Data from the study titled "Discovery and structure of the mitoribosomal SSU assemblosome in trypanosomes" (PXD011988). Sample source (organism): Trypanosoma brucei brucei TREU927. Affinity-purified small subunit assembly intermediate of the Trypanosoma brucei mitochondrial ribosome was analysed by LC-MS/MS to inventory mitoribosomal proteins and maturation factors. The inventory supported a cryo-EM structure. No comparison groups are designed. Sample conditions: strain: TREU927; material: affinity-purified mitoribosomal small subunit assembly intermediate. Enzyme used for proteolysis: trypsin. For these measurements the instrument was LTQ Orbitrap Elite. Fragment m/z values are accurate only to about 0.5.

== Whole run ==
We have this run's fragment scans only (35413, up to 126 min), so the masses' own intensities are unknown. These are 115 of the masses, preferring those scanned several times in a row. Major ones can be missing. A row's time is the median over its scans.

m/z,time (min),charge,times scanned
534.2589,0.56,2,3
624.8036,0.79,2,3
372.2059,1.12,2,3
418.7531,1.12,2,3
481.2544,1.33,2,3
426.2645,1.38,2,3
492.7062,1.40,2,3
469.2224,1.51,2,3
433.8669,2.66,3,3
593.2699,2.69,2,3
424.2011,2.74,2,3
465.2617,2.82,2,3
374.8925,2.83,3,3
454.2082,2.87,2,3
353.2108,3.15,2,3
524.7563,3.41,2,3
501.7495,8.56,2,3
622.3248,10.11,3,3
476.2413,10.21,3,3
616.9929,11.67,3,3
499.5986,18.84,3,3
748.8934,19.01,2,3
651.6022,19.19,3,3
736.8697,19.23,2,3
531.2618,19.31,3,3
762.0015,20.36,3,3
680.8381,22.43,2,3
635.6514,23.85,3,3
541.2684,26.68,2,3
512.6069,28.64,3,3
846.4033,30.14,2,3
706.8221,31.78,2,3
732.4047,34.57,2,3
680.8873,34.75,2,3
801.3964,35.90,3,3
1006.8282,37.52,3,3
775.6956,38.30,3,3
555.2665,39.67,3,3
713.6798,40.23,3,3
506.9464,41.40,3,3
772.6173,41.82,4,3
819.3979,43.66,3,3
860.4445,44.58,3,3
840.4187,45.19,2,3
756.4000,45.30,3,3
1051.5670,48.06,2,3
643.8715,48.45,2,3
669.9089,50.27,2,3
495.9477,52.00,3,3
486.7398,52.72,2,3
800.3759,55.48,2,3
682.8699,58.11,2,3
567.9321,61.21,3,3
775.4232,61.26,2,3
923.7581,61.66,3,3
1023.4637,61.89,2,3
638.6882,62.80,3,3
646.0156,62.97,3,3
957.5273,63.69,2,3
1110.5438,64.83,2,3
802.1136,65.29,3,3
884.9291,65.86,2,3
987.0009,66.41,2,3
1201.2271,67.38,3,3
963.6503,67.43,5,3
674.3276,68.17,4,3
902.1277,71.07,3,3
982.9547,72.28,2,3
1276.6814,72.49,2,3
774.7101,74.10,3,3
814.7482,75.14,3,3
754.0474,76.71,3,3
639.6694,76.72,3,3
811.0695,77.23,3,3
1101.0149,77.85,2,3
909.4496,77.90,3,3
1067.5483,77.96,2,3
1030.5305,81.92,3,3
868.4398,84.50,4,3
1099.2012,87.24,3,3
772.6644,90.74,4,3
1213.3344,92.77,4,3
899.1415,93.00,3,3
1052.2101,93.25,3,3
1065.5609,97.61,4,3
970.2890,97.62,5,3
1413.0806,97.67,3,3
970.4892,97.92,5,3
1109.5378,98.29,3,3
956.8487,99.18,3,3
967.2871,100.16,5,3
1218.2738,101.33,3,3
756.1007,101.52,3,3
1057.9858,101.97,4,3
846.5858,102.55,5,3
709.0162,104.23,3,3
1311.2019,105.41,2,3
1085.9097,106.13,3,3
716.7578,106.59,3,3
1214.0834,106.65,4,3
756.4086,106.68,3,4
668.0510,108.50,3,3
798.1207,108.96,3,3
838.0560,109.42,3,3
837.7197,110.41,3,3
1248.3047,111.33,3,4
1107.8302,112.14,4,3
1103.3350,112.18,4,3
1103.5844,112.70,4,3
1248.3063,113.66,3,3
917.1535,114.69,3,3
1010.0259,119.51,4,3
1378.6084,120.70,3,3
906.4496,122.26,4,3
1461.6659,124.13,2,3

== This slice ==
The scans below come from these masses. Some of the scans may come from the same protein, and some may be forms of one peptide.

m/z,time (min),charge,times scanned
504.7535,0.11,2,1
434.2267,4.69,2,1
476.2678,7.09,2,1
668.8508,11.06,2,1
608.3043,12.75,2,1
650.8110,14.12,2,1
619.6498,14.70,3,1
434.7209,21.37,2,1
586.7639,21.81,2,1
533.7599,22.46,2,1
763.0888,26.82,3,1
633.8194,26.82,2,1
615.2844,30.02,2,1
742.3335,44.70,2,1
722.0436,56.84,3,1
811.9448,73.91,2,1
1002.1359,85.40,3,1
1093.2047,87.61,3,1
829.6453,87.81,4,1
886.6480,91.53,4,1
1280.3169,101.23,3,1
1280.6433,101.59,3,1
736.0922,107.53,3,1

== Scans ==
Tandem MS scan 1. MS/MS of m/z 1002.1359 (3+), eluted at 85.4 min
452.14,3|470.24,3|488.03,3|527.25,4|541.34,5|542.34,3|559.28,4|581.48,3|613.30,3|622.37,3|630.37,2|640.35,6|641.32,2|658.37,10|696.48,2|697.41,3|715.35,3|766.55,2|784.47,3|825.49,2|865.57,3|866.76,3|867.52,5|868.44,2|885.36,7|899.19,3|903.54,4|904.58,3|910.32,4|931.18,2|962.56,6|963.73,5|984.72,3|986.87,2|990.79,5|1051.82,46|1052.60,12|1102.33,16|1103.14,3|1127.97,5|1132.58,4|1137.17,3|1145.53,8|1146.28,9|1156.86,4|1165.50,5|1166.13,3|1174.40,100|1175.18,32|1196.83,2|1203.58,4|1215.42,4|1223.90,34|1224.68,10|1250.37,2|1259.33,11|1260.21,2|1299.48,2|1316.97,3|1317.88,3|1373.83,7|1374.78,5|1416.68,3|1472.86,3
What each peak is:
m/z 470.24: b5-18
m/z 541.34: b6-18
m/z 559.28: b6
m/z 640.35: b7-18
m/z 641.32: b7-18 iso1
m/z 658.37: b7
m/z 696.48: y5
m/z 697.41: b8-18
m/z 715.35: b8
m/z 784.47: b9-18
m/z 825.49: y6
m/z 903.54: b10
m/z 904.58: b10 iso1
m/z 962.56: y7
m/z 1051.82: y19^2
m/z 1102.33: y20^2
m/z 1132.58: y9
m/z 1145.53: y21^2
m/z 1174.40: y22^2
m/z 1203.58: y10
m/z 1223.90: y23^2
m/z 1259.33: y24^2
m/z 1373.83: y12
m/z 1374.78: y12 iso1
m/z 1472.86: y13
Proposed peptide: LGSDDAVGSTPWSGAMVGLAAVHEFMQDR, probability 0.99

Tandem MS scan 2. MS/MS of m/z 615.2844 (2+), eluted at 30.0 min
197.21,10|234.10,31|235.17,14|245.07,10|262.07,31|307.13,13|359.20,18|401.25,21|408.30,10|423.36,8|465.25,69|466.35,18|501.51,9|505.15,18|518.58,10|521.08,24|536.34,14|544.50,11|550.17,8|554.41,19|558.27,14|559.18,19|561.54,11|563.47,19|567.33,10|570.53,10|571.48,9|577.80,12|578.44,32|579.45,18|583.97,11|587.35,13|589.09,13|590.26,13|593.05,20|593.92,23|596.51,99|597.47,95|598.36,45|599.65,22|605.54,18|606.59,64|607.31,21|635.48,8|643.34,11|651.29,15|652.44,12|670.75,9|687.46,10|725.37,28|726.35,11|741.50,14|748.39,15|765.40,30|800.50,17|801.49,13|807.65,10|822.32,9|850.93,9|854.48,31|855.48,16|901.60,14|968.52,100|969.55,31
What each peak is:
m/z 234.10: a2
m/z 245.07: b2-17
m/z 262.07: b2
m/z 307.13: y2
m/z 359.20: b3-17
m/z 408.30: y3
m/z 465.25: y4
m/z 466.35: y4 iso1
m/z 505.15: b4
m/z 558.27: y9^2
m/z 578.44: y5
m/z 606.59: parent-18^2
m/z 725.37: y6
m/z 726.35: y6 iso1
m/z 748.39: b6-17
m/z 765.40: b6
m/z 822.32: b7
m/z 854.48: y7
m/z 855.48: y7 iso1
m/z 968.52: y8
m/z 969.55: y8 iso1
Proposed peptide: NFNEFIGTC(+57.02)K, probability 0.99

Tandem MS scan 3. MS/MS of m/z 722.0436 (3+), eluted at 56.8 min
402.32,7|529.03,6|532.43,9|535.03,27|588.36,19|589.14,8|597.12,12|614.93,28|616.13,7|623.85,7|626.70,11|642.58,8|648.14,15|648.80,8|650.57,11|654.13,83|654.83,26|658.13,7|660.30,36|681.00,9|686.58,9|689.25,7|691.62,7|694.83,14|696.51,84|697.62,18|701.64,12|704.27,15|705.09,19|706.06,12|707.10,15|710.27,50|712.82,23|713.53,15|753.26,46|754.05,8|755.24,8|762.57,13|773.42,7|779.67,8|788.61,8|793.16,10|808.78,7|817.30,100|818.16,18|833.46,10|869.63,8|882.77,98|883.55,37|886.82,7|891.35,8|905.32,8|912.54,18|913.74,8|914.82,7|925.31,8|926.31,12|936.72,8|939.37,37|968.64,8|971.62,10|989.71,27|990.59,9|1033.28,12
What each peak is:
m/z 402.32: y4
m/z 532.43: b5
m/z 535.03: y9^2
m/z 588.36: y5
m/z 614.93: y10^2
m/z 626.70: b10^2 or y15^3
m/z 660.30: b6 or y16^3
m/z 689.25: y17^3
m/z 696.51: y11^2
m/z 753.26: y12^2
m/z 773.42: b7
m/z 817.30: y13^2
m/z 882.77: y14^2
m/z 912.54: y8
m/z 939.37: y15^2
m/z 989.71: y16^2
m/z 1033.28: y17^2
Proposed peptide: VSTLMQLYC(+57.02)RPNIWAVGR, probability 0.99

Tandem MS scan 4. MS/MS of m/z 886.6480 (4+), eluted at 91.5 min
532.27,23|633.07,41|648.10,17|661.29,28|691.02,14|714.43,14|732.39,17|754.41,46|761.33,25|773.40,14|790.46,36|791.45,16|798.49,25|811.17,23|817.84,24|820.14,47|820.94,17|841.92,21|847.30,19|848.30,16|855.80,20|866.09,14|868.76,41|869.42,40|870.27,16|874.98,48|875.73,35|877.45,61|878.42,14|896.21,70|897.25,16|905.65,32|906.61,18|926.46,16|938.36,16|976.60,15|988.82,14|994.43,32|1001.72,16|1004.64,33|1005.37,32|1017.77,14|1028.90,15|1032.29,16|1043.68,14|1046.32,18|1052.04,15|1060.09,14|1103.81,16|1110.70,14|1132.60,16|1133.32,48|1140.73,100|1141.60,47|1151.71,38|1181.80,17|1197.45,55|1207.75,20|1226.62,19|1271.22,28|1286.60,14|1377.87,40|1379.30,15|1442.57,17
What each peak is: -
Proposed peptide: not identified

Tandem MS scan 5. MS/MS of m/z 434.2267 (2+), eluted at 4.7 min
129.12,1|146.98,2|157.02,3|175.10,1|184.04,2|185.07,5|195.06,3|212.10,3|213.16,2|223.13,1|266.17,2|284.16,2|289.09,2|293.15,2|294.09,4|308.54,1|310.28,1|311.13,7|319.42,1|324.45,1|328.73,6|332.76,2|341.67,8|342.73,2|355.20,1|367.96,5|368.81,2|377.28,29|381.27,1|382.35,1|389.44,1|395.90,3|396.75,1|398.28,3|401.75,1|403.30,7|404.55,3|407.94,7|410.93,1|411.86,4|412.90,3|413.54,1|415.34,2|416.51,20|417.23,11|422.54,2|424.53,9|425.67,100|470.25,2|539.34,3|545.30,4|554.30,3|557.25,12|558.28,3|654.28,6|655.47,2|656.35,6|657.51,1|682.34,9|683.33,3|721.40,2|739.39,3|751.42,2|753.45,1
What each peak is:
m/z 146.98: y1
m/z 195.06: b2-17
m/z 212.10: b2
m/z 294.09: b3-17
m/z 311.13: b3
m/z 377.28: y6^2
m/z 398.28: b4
m/z 425.67: parent-18^2
m/z 470.25: y3
m/z 539.34: y4-18
m/z 557.25: y4
m/z 558.28: y4 iso1
m/z 656.35: y5
m/z 657.51: y5 iso1
m/z 721.40: b6
Proposed peptide: NPVSWHK, probability 0.99

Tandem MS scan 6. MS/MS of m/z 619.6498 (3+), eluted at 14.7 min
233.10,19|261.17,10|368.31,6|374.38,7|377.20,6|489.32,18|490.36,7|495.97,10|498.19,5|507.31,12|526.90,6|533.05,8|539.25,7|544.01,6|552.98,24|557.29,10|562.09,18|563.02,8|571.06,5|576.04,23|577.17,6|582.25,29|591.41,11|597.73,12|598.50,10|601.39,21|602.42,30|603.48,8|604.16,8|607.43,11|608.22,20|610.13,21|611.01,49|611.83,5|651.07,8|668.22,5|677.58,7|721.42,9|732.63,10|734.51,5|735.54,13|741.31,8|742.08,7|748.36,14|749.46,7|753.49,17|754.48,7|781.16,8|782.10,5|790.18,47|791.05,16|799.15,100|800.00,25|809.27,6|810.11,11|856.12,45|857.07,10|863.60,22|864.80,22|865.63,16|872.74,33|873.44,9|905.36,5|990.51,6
What each peak is:
m/z 233.10: a2
m/z 261.17: b2
m/z 377.20: y6^2
m/z 495.97: b8^2
m/z 498.19: y8^2
m/z 533.05: y13^3
m/z 539.25: y4-18
m/z 552.98: b9^2
m/z 557.29: y4
m/z 582.25: y14^3
m/z 601.39: b10^2 or b5-18
m/z 611.01: y10-18^2
m/z 651.07: b11^2
m/z 741.31: y12^2
m/z 753.49: y6
m/z 754.48: y6 iso1
m/z 799.15: y13^2
m/z 856.12: b14^2
m/z 863.60: y14-18^2
m/z 872.74: y14^2
m/z 990.51: b8
Proposed peptide: IFDENDKKNPVSWHK, probability 0.99

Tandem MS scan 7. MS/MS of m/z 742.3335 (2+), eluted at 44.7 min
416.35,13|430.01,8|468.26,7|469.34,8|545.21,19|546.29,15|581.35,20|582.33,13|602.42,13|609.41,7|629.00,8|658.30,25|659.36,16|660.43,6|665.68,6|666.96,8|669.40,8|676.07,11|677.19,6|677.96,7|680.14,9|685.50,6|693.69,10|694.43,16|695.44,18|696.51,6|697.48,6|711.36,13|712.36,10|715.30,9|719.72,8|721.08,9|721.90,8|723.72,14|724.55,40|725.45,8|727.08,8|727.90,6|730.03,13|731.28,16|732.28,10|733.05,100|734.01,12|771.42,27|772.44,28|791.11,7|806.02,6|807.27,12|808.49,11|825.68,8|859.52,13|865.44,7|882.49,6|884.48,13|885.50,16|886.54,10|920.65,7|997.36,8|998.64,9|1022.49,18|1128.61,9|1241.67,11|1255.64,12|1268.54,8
What each peak is:
m/z 416.35: y3
m/z 602.42: y4
m/z 685.50: y10^2
m/z 733.05: parent-18^2
m/z 859.52: y6
m/z 865.44: b7-17
m/z 882.49: b7
m/z 1022.49: y7
m/z 1268.54: y9
Proposed peptide: NTDMYQEWLQR, probability 0.99

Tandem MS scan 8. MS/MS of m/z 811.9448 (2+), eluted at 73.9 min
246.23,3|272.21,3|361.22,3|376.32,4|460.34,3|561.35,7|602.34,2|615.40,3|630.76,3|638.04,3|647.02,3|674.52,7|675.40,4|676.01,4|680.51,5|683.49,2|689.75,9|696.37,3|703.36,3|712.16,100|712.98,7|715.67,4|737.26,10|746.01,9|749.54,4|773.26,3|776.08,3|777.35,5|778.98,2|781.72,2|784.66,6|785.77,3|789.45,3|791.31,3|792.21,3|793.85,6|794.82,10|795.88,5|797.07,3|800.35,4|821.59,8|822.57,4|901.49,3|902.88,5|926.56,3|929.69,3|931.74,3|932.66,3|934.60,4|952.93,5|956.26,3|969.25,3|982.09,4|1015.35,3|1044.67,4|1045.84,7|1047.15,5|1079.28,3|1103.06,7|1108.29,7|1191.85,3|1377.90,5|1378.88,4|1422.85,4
What each peak is:
m/z 361.22: y3
m/z 460.34: y4
m/z 561.35: y5
m/z 674.52: y6
m/z 675.40: y6 iso1
m/z 689.75: b6
m/z 712.16: y12^2
m/z 784.66: b7-18
m/z 785.77: b7-18 iso1
m/z 821.59: y7
m/z 822.57: y7 iso1
m/z 931.74: b8-18
m/z 934.60: y8
m/z 1044.67: b9-18
m/z 1422.85: y12
Proposed peptide: TVPYDLLFITVGER, probability 0.99

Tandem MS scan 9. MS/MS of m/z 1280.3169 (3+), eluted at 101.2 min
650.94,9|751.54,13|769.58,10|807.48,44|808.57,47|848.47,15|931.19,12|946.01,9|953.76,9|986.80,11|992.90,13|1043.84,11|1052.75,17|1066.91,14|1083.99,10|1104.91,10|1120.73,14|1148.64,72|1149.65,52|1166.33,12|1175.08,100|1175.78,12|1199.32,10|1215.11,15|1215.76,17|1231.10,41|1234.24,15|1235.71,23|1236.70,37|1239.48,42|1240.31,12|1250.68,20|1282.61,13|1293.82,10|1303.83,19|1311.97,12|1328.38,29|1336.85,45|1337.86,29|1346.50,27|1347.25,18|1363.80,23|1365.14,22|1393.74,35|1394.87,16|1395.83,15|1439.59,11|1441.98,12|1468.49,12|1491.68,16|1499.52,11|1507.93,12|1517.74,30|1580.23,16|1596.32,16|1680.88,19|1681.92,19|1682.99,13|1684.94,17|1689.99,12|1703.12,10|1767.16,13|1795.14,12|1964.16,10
What each peak is:
m/z 807.48: y7
m/z 1148.64: y10
m/z 1149.65: y10 iso1
m/z 1175.08: y21^2
m/z 1235.71: y11
m/z 1250.68: b12
m/z 1293.82: b24-18^2
m/z 1336.85: y12
m/z 1337.86: y12 iso1
m/z 1346.50: b25^2
m/z 1363.80: b13
m/z 1393.74: y13
m/z 1507.93: b28-18^2
m/z 1680.88: y15
m/z 1681.92: y15 iso1
m/z 1684.94: b16-17
Proposed peptide: VNETSTSMLSSLLKPLTGWLTWGTSPDEPSTFTVR, probability 0.90

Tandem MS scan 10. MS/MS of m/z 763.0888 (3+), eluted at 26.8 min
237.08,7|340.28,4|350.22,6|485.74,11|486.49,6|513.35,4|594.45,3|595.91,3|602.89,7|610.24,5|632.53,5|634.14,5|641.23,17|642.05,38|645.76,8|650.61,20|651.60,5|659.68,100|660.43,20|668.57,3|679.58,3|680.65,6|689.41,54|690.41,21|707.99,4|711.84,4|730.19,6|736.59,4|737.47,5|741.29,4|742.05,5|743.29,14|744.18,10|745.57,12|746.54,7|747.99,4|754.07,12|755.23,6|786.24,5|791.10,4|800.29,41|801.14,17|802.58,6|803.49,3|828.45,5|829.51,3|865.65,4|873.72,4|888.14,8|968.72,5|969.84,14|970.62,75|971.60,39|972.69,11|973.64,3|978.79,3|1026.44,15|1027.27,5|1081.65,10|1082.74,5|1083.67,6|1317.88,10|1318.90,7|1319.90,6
What each peak is:
m/z 237.08: b2
m/z 350.22: b3
m/z 485.74: y9^2
m/z 513.35: b4
m/z 602.89: b10^2
m/z 650.61: b5 or b11-18^2
m/z 659.68: b11^2
m/z 689.41: y6
m/z 690.41: y6 iso1
m/z 707.99: b12^2
m/z 737.47: b6
m/z 743.29: b13^2
m/z 800.29: b14^2
m/z 802.58: y7
m/z 803.49: y7 iso1
m/z 865.65: b7
m/z 873.72: y8
m/z 888.14: y16^2
m/z 969.84: y17^2
m/z 970.62: y9
m/z 971.60: y9 iso1
m/z 1026.44: y18^2
m/z 1083.67: y10
m/z 1317.88: b11
m/z 1318.90: b11 iso1
Proposed peptide: VHLYHSKPELLPALPTTSQR, probability 0.99

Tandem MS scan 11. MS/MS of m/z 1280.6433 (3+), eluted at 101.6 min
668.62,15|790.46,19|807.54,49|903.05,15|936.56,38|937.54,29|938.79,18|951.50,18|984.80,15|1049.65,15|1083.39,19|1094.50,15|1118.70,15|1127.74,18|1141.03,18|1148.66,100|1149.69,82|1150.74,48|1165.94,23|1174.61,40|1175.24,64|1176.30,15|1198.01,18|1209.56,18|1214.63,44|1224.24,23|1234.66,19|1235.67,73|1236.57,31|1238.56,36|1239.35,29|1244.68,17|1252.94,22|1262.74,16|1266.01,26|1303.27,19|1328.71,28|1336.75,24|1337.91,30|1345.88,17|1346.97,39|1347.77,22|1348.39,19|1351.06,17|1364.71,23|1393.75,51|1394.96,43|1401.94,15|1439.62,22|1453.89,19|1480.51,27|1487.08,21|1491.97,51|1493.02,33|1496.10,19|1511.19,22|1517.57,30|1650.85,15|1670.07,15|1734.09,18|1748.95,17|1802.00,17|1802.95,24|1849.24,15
Compared with scan 9, the neutral mass is about 0.98 Da heavier. Shared peaks include scan 9's b25^2, y7, y10, y11, y12, y13 and y21^2.
What each peak is:
m/z 790.46: y7-17 or y14^2
m/z 807.54: y7
m/z 936.56: y8
m/z 937.54: y8 iso1
m/z 1148.66: y10
m/z 1149.69: y10 iso1
m/z 1174.61: y21^2
m/z 1209.56: y33^3
m/z 1224.24: b22^2
m/z 1234.66: b12-17
m/z 1235.67: y11
m/z 1236.57: y11 iso1
m/z 1238.56: y22^2
m/z 1252.94: b23^2
m/z 1303.27: b24^2
m/z 1336.75: y12
m/z 1337.91: b25-18^2
m/z 1346.97: b25^2
m/z 1364.71: b13
m/z 1393.75: y13
m/z 1517.57: b28^2
m/z 1650.85: b31-18^2
m/z 1748.95: y32^2
Proposed peptide: VN(+0.98)ETSTSMLSSLLKPLTGWLTWGTSPDEPSTFTVR, probability 0.70

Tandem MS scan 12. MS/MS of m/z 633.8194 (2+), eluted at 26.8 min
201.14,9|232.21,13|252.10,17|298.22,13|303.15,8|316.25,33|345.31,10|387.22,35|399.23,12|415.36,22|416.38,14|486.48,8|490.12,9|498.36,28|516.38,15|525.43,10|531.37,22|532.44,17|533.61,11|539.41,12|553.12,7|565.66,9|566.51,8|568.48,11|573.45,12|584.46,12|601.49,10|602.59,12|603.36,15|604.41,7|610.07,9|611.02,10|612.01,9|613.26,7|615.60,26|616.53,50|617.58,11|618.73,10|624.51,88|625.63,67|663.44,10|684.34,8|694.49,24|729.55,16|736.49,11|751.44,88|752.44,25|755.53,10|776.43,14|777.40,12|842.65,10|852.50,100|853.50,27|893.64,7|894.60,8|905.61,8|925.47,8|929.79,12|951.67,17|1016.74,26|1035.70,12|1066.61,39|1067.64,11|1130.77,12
What each peak is:
m/z 201.14: b2
m/z 232.21: y2
m/z 298.22: b3-18
m/z 316.25: b3
m/z 345.31: y3
m/z 387.22: a4
m/z 415.36: b4
m/z 416.38: y4
m/z 498.36: b5-18
m/z 516.38: b5
m/z 531.37: y5
m/z 573.45: b6
m/z 584.46: y11^2
m/z 624.51: parent-18^2
m/z 694.49: y6
m/z 736.49: b7
m/z 751.44: y7
m/z 752.44: y7 iso1
m/z 852.50: y8
m/z 853.50: y8 iso1
m/z 951.67: y9
m/z 1035.70: b10
m/z 1066.61: y10
m/z 1067.64: y10 iso1
Proposed peptide: VTDVTGYDALGR, probability 0.99

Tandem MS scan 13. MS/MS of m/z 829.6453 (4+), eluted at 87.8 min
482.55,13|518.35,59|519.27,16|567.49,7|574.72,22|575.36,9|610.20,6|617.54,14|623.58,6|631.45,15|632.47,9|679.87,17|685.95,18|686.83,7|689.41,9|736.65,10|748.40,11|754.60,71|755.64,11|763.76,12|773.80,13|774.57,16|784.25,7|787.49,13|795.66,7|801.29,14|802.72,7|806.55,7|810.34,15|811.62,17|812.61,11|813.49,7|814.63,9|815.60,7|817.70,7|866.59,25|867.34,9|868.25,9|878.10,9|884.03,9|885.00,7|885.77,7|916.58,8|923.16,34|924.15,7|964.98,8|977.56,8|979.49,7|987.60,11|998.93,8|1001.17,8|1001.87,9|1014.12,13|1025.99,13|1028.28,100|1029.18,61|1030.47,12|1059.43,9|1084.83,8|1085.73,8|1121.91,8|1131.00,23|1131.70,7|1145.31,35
What each peak is:
m/z 518.35: b8^2
m/z 685.95: y17^3
m/z 866.59: y14^2
m/z 884.03: y22^3
m/z 923.16: y15^2
m/z 979.49: y16^2
m/z 1028.28: y17^2
m/z 1030.47: y8-17
m/z 1084.83: y18^2
Proposed peptide: NYFELTNDIIPIIANPWSELNEEAC(+57.02)RR with a potassium ion in place of a proton (+37.956 Da); the site is not settled, probability 0.40

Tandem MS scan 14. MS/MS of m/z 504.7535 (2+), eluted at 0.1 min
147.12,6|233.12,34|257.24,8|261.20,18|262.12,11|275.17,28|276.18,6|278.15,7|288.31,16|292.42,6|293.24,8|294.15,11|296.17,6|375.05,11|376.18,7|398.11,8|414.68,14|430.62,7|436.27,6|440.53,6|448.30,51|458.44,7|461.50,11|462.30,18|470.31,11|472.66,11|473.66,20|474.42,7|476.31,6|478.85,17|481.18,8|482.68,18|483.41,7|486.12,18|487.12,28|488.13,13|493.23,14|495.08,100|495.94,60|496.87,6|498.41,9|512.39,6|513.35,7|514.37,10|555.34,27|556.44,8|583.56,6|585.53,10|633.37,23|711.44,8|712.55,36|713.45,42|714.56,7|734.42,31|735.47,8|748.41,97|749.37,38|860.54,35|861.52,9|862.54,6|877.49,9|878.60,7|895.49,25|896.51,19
What each peak is:
m/z 147.12: y1
m/z 233.12: a2
m/z 257.24: y2-18
m/z 261.20: b2
m/z 275.17: y2
m/z 448.30: y7^2
m/z 633.37: y5
m/z 734.42: b6
m/z 735.47: b6 iso1
m/z 748.41: y6
m/z 749.37: y6 iso1
m/z 877.49: y7-18
m/z 895.49: y7
Proposed peptide: IFDENDKK, probability 0.95

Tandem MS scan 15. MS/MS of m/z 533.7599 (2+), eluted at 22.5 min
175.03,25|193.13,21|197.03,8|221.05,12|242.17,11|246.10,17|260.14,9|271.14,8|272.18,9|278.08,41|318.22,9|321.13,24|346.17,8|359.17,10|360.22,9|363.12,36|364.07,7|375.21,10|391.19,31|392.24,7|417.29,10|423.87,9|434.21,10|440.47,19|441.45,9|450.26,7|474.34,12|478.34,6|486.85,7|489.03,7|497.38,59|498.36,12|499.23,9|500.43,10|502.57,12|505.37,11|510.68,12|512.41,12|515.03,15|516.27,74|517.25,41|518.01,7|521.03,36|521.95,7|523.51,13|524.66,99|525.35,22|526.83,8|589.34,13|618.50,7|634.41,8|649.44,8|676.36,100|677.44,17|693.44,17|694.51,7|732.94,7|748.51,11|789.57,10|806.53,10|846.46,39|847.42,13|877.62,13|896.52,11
What each peak is:
m/z 175.03: y1
m/z 193.13: a2
m/z 221.05: b2
m/z 246.10: y2
m/z 260.14: b3-18
m/z 278.08: b3
m/z 375.21: y3
m/z 391.19: b4
m/z 392.24: b4 iso1
m/z 423.87: y8^2
m/z 450.26: a5
m/z 474.34: y4
m/z 478.34: b5
m/z 505.37: y9^2
m/z 524.66: parent-18^2
m/z 589.34: y5
m/z 676.36: y6
m/z 677.44: y6 iso1
m/z 846.46: y8
m/z 847.42: y8 iso1
Proposed peptide: GYGLSDVEAR, probability 0.99

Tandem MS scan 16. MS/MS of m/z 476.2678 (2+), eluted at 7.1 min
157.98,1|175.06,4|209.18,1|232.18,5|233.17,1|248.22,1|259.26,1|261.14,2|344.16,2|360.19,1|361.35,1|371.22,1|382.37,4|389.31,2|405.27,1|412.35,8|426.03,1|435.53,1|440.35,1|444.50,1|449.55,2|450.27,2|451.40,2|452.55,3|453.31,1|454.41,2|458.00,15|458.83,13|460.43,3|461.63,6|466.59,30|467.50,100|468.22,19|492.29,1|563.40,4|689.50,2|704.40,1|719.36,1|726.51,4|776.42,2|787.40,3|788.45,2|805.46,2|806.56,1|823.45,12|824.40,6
What each peak is:
m/z 412.35: y7^2
m/z 467.50: parent-18^2
m/z 563.40: y5
m/z 726.51: y6
m/z 787.40: b7-18
m/z 823.45: y7
m/z 824.40: y7 iso1
Proposed peptide: KPYPFATK, probability 0.99

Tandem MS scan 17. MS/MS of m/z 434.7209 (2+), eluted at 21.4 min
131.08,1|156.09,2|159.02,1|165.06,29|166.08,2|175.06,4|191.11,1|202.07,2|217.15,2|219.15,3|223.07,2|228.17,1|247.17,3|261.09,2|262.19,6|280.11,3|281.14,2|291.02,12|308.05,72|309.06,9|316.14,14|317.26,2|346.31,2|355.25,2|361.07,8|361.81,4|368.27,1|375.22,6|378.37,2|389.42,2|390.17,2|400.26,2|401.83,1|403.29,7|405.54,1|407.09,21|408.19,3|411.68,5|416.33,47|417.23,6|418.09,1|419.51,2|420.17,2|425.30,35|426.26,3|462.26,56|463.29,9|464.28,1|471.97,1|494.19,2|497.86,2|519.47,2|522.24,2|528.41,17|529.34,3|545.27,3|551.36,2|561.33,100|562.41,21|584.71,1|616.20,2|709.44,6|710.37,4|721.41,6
What each peak is:
m/z 175.06: y1
m/z 262.19: y2
m/z 280.11: a2
m/z 291.02: b2-17
m/z 308.05: b2
m/z 375.22: y3
m/z 407.09: b3
m/z 408.19: b3 iso1
m/z 425.30: parent-18^2
m/z 462.26: y4
m/z 463.29: y4 iso1
m/z 561.33: y5
m/z 562.41: y5 iso1
m/z 721.41: y6
Proposed peptide: FC(+57.02)VSISR, probability 0.99

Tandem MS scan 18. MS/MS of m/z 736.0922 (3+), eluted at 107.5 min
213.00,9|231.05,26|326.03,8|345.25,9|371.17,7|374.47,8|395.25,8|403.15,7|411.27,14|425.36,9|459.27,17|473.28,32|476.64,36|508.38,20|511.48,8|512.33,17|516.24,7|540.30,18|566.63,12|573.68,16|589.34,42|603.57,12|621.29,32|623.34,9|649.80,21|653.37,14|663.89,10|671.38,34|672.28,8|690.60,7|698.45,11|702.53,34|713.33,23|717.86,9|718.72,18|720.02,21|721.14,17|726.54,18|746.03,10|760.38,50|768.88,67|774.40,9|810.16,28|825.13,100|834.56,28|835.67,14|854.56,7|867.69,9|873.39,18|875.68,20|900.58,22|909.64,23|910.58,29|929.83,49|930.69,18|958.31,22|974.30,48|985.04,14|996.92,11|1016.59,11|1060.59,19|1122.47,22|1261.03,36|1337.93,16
What each peak is: -
Proposed peptide: unidentified

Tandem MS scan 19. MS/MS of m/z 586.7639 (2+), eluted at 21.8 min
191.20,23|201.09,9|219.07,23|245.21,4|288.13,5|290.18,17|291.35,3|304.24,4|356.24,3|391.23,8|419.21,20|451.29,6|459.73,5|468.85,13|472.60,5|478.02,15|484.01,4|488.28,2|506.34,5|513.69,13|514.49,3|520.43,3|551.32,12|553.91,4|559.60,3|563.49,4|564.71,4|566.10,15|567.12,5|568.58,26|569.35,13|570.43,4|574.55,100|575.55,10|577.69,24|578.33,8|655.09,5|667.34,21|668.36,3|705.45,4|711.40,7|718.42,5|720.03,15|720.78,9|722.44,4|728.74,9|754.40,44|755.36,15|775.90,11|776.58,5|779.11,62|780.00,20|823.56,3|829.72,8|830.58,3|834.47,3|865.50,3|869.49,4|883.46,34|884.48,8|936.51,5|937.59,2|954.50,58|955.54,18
What each peak is:
m/z 191.20: a2
m/z 201.09: b2-18
m/z 219.07: b2
m/z 290.18: b3
m/z 304.24: y2
m/z 391.23: a4
m/z 419.21: b4
m/z 451.29: y3
m/z 468.85: y8-18^2
m/z 478.02: y8^2
m/z 488.28: b5-18
m/z 506.34: b5
m/z 551.32: y9^2
m/z 577.69: parent-18^2
m/z 667.34: y5
m/z 668.36: y5 iso1
m/z 722.44: b7
m/z 754.40: y6
m/z 755.36: y6 iso1
m/z 869.49: b8
m/z 883.46: y7
m/z 884.48: y7 iso1
m/z 936.51: y8-18
m/z 937.59: y8-18 iso1
m/z 954.50: y8
m/z 955.54: y8 iso1
Proposed peptide: AFAESTDFER, probability 0.99

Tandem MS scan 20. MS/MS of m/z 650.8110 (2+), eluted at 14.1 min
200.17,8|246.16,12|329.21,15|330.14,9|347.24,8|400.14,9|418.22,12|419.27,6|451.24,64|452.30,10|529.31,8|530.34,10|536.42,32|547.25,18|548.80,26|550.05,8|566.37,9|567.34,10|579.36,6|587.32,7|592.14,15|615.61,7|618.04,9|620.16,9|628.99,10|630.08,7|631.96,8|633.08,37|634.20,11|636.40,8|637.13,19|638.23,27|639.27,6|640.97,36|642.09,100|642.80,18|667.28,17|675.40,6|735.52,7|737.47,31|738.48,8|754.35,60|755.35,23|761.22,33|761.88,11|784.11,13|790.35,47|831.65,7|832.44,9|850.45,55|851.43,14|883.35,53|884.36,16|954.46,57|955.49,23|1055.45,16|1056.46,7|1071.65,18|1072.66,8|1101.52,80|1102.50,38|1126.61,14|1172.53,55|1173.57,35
Compared with scan 19, this peptide measures about 128.09 Da heavier. The peaks in common include that scan's y3, y5, y6, y7 and y8. Shifted by that mass: that scan's b2 to 347.24 (b3 here), b3 to 418.22 (b4 here), b4 to 547.25 (b5 here), b7 to 850.45 (b8 here).
What each peak is:
m/z 200.17: b2
m/z 329.21: b3-18
m/z 347.24: b3
m/z 418.22: b4
m/z 451.24: y3
m/z 452.30: y3 iso1
m/z 529.31: b5-18
m/z 530.34: b5-17
m/z 547.25: b5
m/z 566.37: y4
m/z 642.09: parent-18^2
m/z 667.28: y5
m/z 735.52: b7
m/z 754.35: y6
m/z 755.35: y6 iso1
m/z 832.44: b8-18
m/z 850.45: b8
m/z 851.43: b8 iso1
m/z 883.35: y7
m/z 884.36: y7 iso1
m/z 954.46: y8
m/z 955.49: y8 iso1
m/z 1101.52: y9
m/z 1102.50: y9 iso1
m/z 1126.61: b10
m/z 1172.53: y10
m/z 1173.57: y10 iso1
Proposed peptide: KAFAESTDFER, probability 0.99

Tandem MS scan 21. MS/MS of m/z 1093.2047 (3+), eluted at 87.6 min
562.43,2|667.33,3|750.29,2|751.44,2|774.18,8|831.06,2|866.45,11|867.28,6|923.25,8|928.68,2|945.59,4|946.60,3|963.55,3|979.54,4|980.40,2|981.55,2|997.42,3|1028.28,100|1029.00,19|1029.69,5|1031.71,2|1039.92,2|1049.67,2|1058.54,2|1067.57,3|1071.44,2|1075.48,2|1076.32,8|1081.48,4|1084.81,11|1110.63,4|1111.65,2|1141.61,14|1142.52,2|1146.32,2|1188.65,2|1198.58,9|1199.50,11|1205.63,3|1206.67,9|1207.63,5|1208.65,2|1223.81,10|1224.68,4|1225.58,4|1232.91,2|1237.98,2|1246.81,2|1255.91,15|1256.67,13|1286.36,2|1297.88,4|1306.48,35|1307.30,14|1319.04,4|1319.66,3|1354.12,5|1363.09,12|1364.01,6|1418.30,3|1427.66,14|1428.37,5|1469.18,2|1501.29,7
What each peak is:
m/z 562.43: y4
m/z 667.33: b5
m/z 831.06: y13^2
m/z 866.45: y14^2 or b15^2
m/z 923.25: y15^2
m/z 997.42: b8
m/z 1028.28: y17^2
m/z 1084.81: y18^2
m/z 1110.63: b9
m/z 1111.65: b9 iso1
m/z 1198.58: y20^2
m/z 1205.63: b10-18
m/z 1206.67: b10-17
m/z 1207.63: b10-17 iso1
m/z 1223.81: b10
m/z 1224.68: b10 iso1
m/z 1255.91: y21^2
m/z 1306.48: y22^2
m/z 1363.09: y23^2
m/z 1427.66: y24^2
Proposed peptide: NYFELTNDIIPIIANPWSELNEEAC(+57.02)RR, probability 0.99

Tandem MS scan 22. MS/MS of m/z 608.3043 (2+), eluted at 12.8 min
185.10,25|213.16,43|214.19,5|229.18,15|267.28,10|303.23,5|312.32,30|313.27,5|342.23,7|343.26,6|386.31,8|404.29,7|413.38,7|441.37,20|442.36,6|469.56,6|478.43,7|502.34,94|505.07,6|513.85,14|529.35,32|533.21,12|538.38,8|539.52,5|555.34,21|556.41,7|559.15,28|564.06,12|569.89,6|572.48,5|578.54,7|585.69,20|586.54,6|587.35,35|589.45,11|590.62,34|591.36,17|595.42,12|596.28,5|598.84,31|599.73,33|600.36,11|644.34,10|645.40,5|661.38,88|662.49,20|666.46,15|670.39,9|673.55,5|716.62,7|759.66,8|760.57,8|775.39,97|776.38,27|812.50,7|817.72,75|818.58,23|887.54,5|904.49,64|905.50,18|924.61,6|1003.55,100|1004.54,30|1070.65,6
What each peak is:
m/z 185.10: a2
m/z 213.16: b2
m/z 312.32: b3
m/z 386.31: y3-18
m/z 404.29: y3
m/z 413.38: a4
m/z 441.37: b4
m/z 442.36: b4 iso1
m/z 502.34: y8^2
m/z 538.38: b5-17
m/z 555.34: b5
m/z 556.41: b5 iso1
m/z 559.15: y9^2
m/z 599.73: parent-18^2
m/z 644.34: y5-17
m/z 645.40: y5-17 iso1
m/z 661.38: y5
m/z 662.49: y5 iso1
m/z 775.39: y6
m/z 776.38: y6 iso1
m/z 812.50: b7
m/z 904.49: y7
m/z 905.50: y7 iso1
m/z 924.61: b8-17
m/z 1003.55: y8
m/z 1004.54: y8 iso1
Proposed peptide: VLVENPC(+57.02)EQK, probability 0.99

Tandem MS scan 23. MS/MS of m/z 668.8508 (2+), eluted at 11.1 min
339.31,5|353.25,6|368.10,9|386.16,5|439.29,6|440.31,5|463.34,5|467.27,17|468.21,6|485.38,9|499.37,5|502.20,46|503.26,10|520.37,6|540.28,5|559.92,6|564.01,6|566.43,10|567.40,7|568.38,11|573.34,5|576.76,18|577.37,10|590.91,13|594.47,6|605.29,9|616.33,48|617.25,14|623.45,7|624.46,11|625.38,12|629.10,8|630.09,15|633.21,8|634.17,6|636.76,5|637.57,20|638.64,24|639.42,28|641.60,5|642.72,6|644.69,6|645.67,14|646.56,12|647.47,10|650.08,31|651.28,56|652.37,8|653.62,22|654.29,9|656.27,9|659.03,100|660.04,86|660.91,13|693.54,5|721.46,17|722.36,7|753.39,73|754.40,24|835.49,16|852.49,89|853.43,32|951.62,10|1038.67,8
What each peak is:
m/z 386.16: b4
m/z 467.27: b5-18
m/z 485.38: b5
m/z 502.20: y4
m/z 503.26: y4 iso1
m/z 566.43: b6-18
m/z 576.76: y10^2
m/z 616.33: y5
m/z 617.25: y5 iso1
m/z 721.46: b7
m/z 722.36: b7 iso1
m/z 753.39: y6
m/z 754.40: y6 iso1
m/z 835.49: b8
m/z 852.49: y7
m/z 853.43: y7 iso1
m/z 951.62: y8
m/z 1038.67: y9
Proposed peptide: ALNSVVHNPTER, probability 0.99

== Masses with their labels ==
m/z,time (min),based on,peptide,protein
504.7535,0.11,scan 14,IFDENDKK,Large ribosomal subunit protein eL14 (P55842)
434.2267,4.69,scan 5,NPVSWHK,Large ribosomal subunit protein eL14 (P55842)
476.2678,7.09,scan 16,KPYPFATK,Tb07.5F10.130
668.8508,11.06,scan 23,ALNSVVHNPTER,Tb07.5F10.130
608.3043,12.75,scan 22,VLVENPC(+57.02)EQK,Large ribosomal subunit protein eL14 (P55842)
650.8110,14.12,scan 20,KAFAESTDFER,Large ribosomal subunit protein eL14 (P55842)
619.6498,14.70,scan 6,IFDENDKKNPVSWHK,Large ribosomal subunit protein eL14 (P55842)
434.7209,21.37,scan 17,FC(+57.02)VSISR,Large ribosomal subunit protein eL14 (P55842)
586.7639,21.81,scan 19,AFAESTDFER,Large ribosomal subunit protein eL14 (P55842)
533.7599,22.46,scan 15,GYGLSDVEAR,Tb07.5F10.130
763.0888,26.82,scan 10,VHLYHSKPELLPALPTTSQR,Tb07.5F10.130
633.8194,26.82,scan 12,VTDVTGYDALGR,Tb07.5F10.130
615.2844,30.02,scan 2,NFNEFIGTC(+57.02)K,Tb07.5F10.130
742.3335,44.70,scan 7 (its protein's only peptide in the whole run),NTDMYQEWLQR,CS domain-containing protein (Q383D2) (rests on one peptide)
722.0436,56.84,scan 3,VSTLMQLYC(+57.02)RPNIWAVGR,Tb07.5F10.130
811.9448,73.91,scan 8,TVPYDLLFITVGER,Tb07.5F10.130
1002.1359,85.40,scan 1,LGSDDAVGSTPWSGAMVGLAAVHEFMQDR,Tb07.5F10.130
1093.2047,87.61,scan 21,NYFELTNDIIPIIANPWSELNEEAC(+57.02)RR,Tb07.5F10.130
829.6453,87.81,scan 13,"NYFELTNDIIPIIANPWSELNEEAC(+57.02)RR plus a potassium ion in place of a proton (+37.956 Da), site not determined (only a guess)","Tb07.5F10.130, if the peptide is right"
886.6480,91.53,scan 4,unassigned,-
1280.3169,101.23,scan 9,VNETSTSMLSSLLKPLTGWLTWGTSPDEPSTFTVR,Tb07.5F10.130
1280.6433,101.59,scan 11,VN(+0.98)ETSTSMLSSLLKPLTGWLTWGTSPDEPSTFTVR (uncertain),"Tb07.5F10.130, if the peptide is right"
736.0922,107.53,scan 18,unassigned,-

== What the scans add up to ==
- Scans 1, 2, 3, 8, 9, 10, 12, 15, 16, 21 and 23: 11 peptides of FAD/NAD(P)-binding domain-containing protein (Tb07.5F10.130, Q57UR1). These scans cover residues 77-103, 137-158, 171-180, 207-226, 246-257, 259-293, 370-387, 396-405, 410-421 and 443-471 of its 513 residues. Scans 11 and 13 may belong here too.
- Scans 5, 6, 14, 17, 19, 20 and 22: 7 peptides of Large ribosomal subunit protein eL14 (P55842). These scans cover residues 36-45, 61-67, 100-110 and 127-141 of its 189 residues.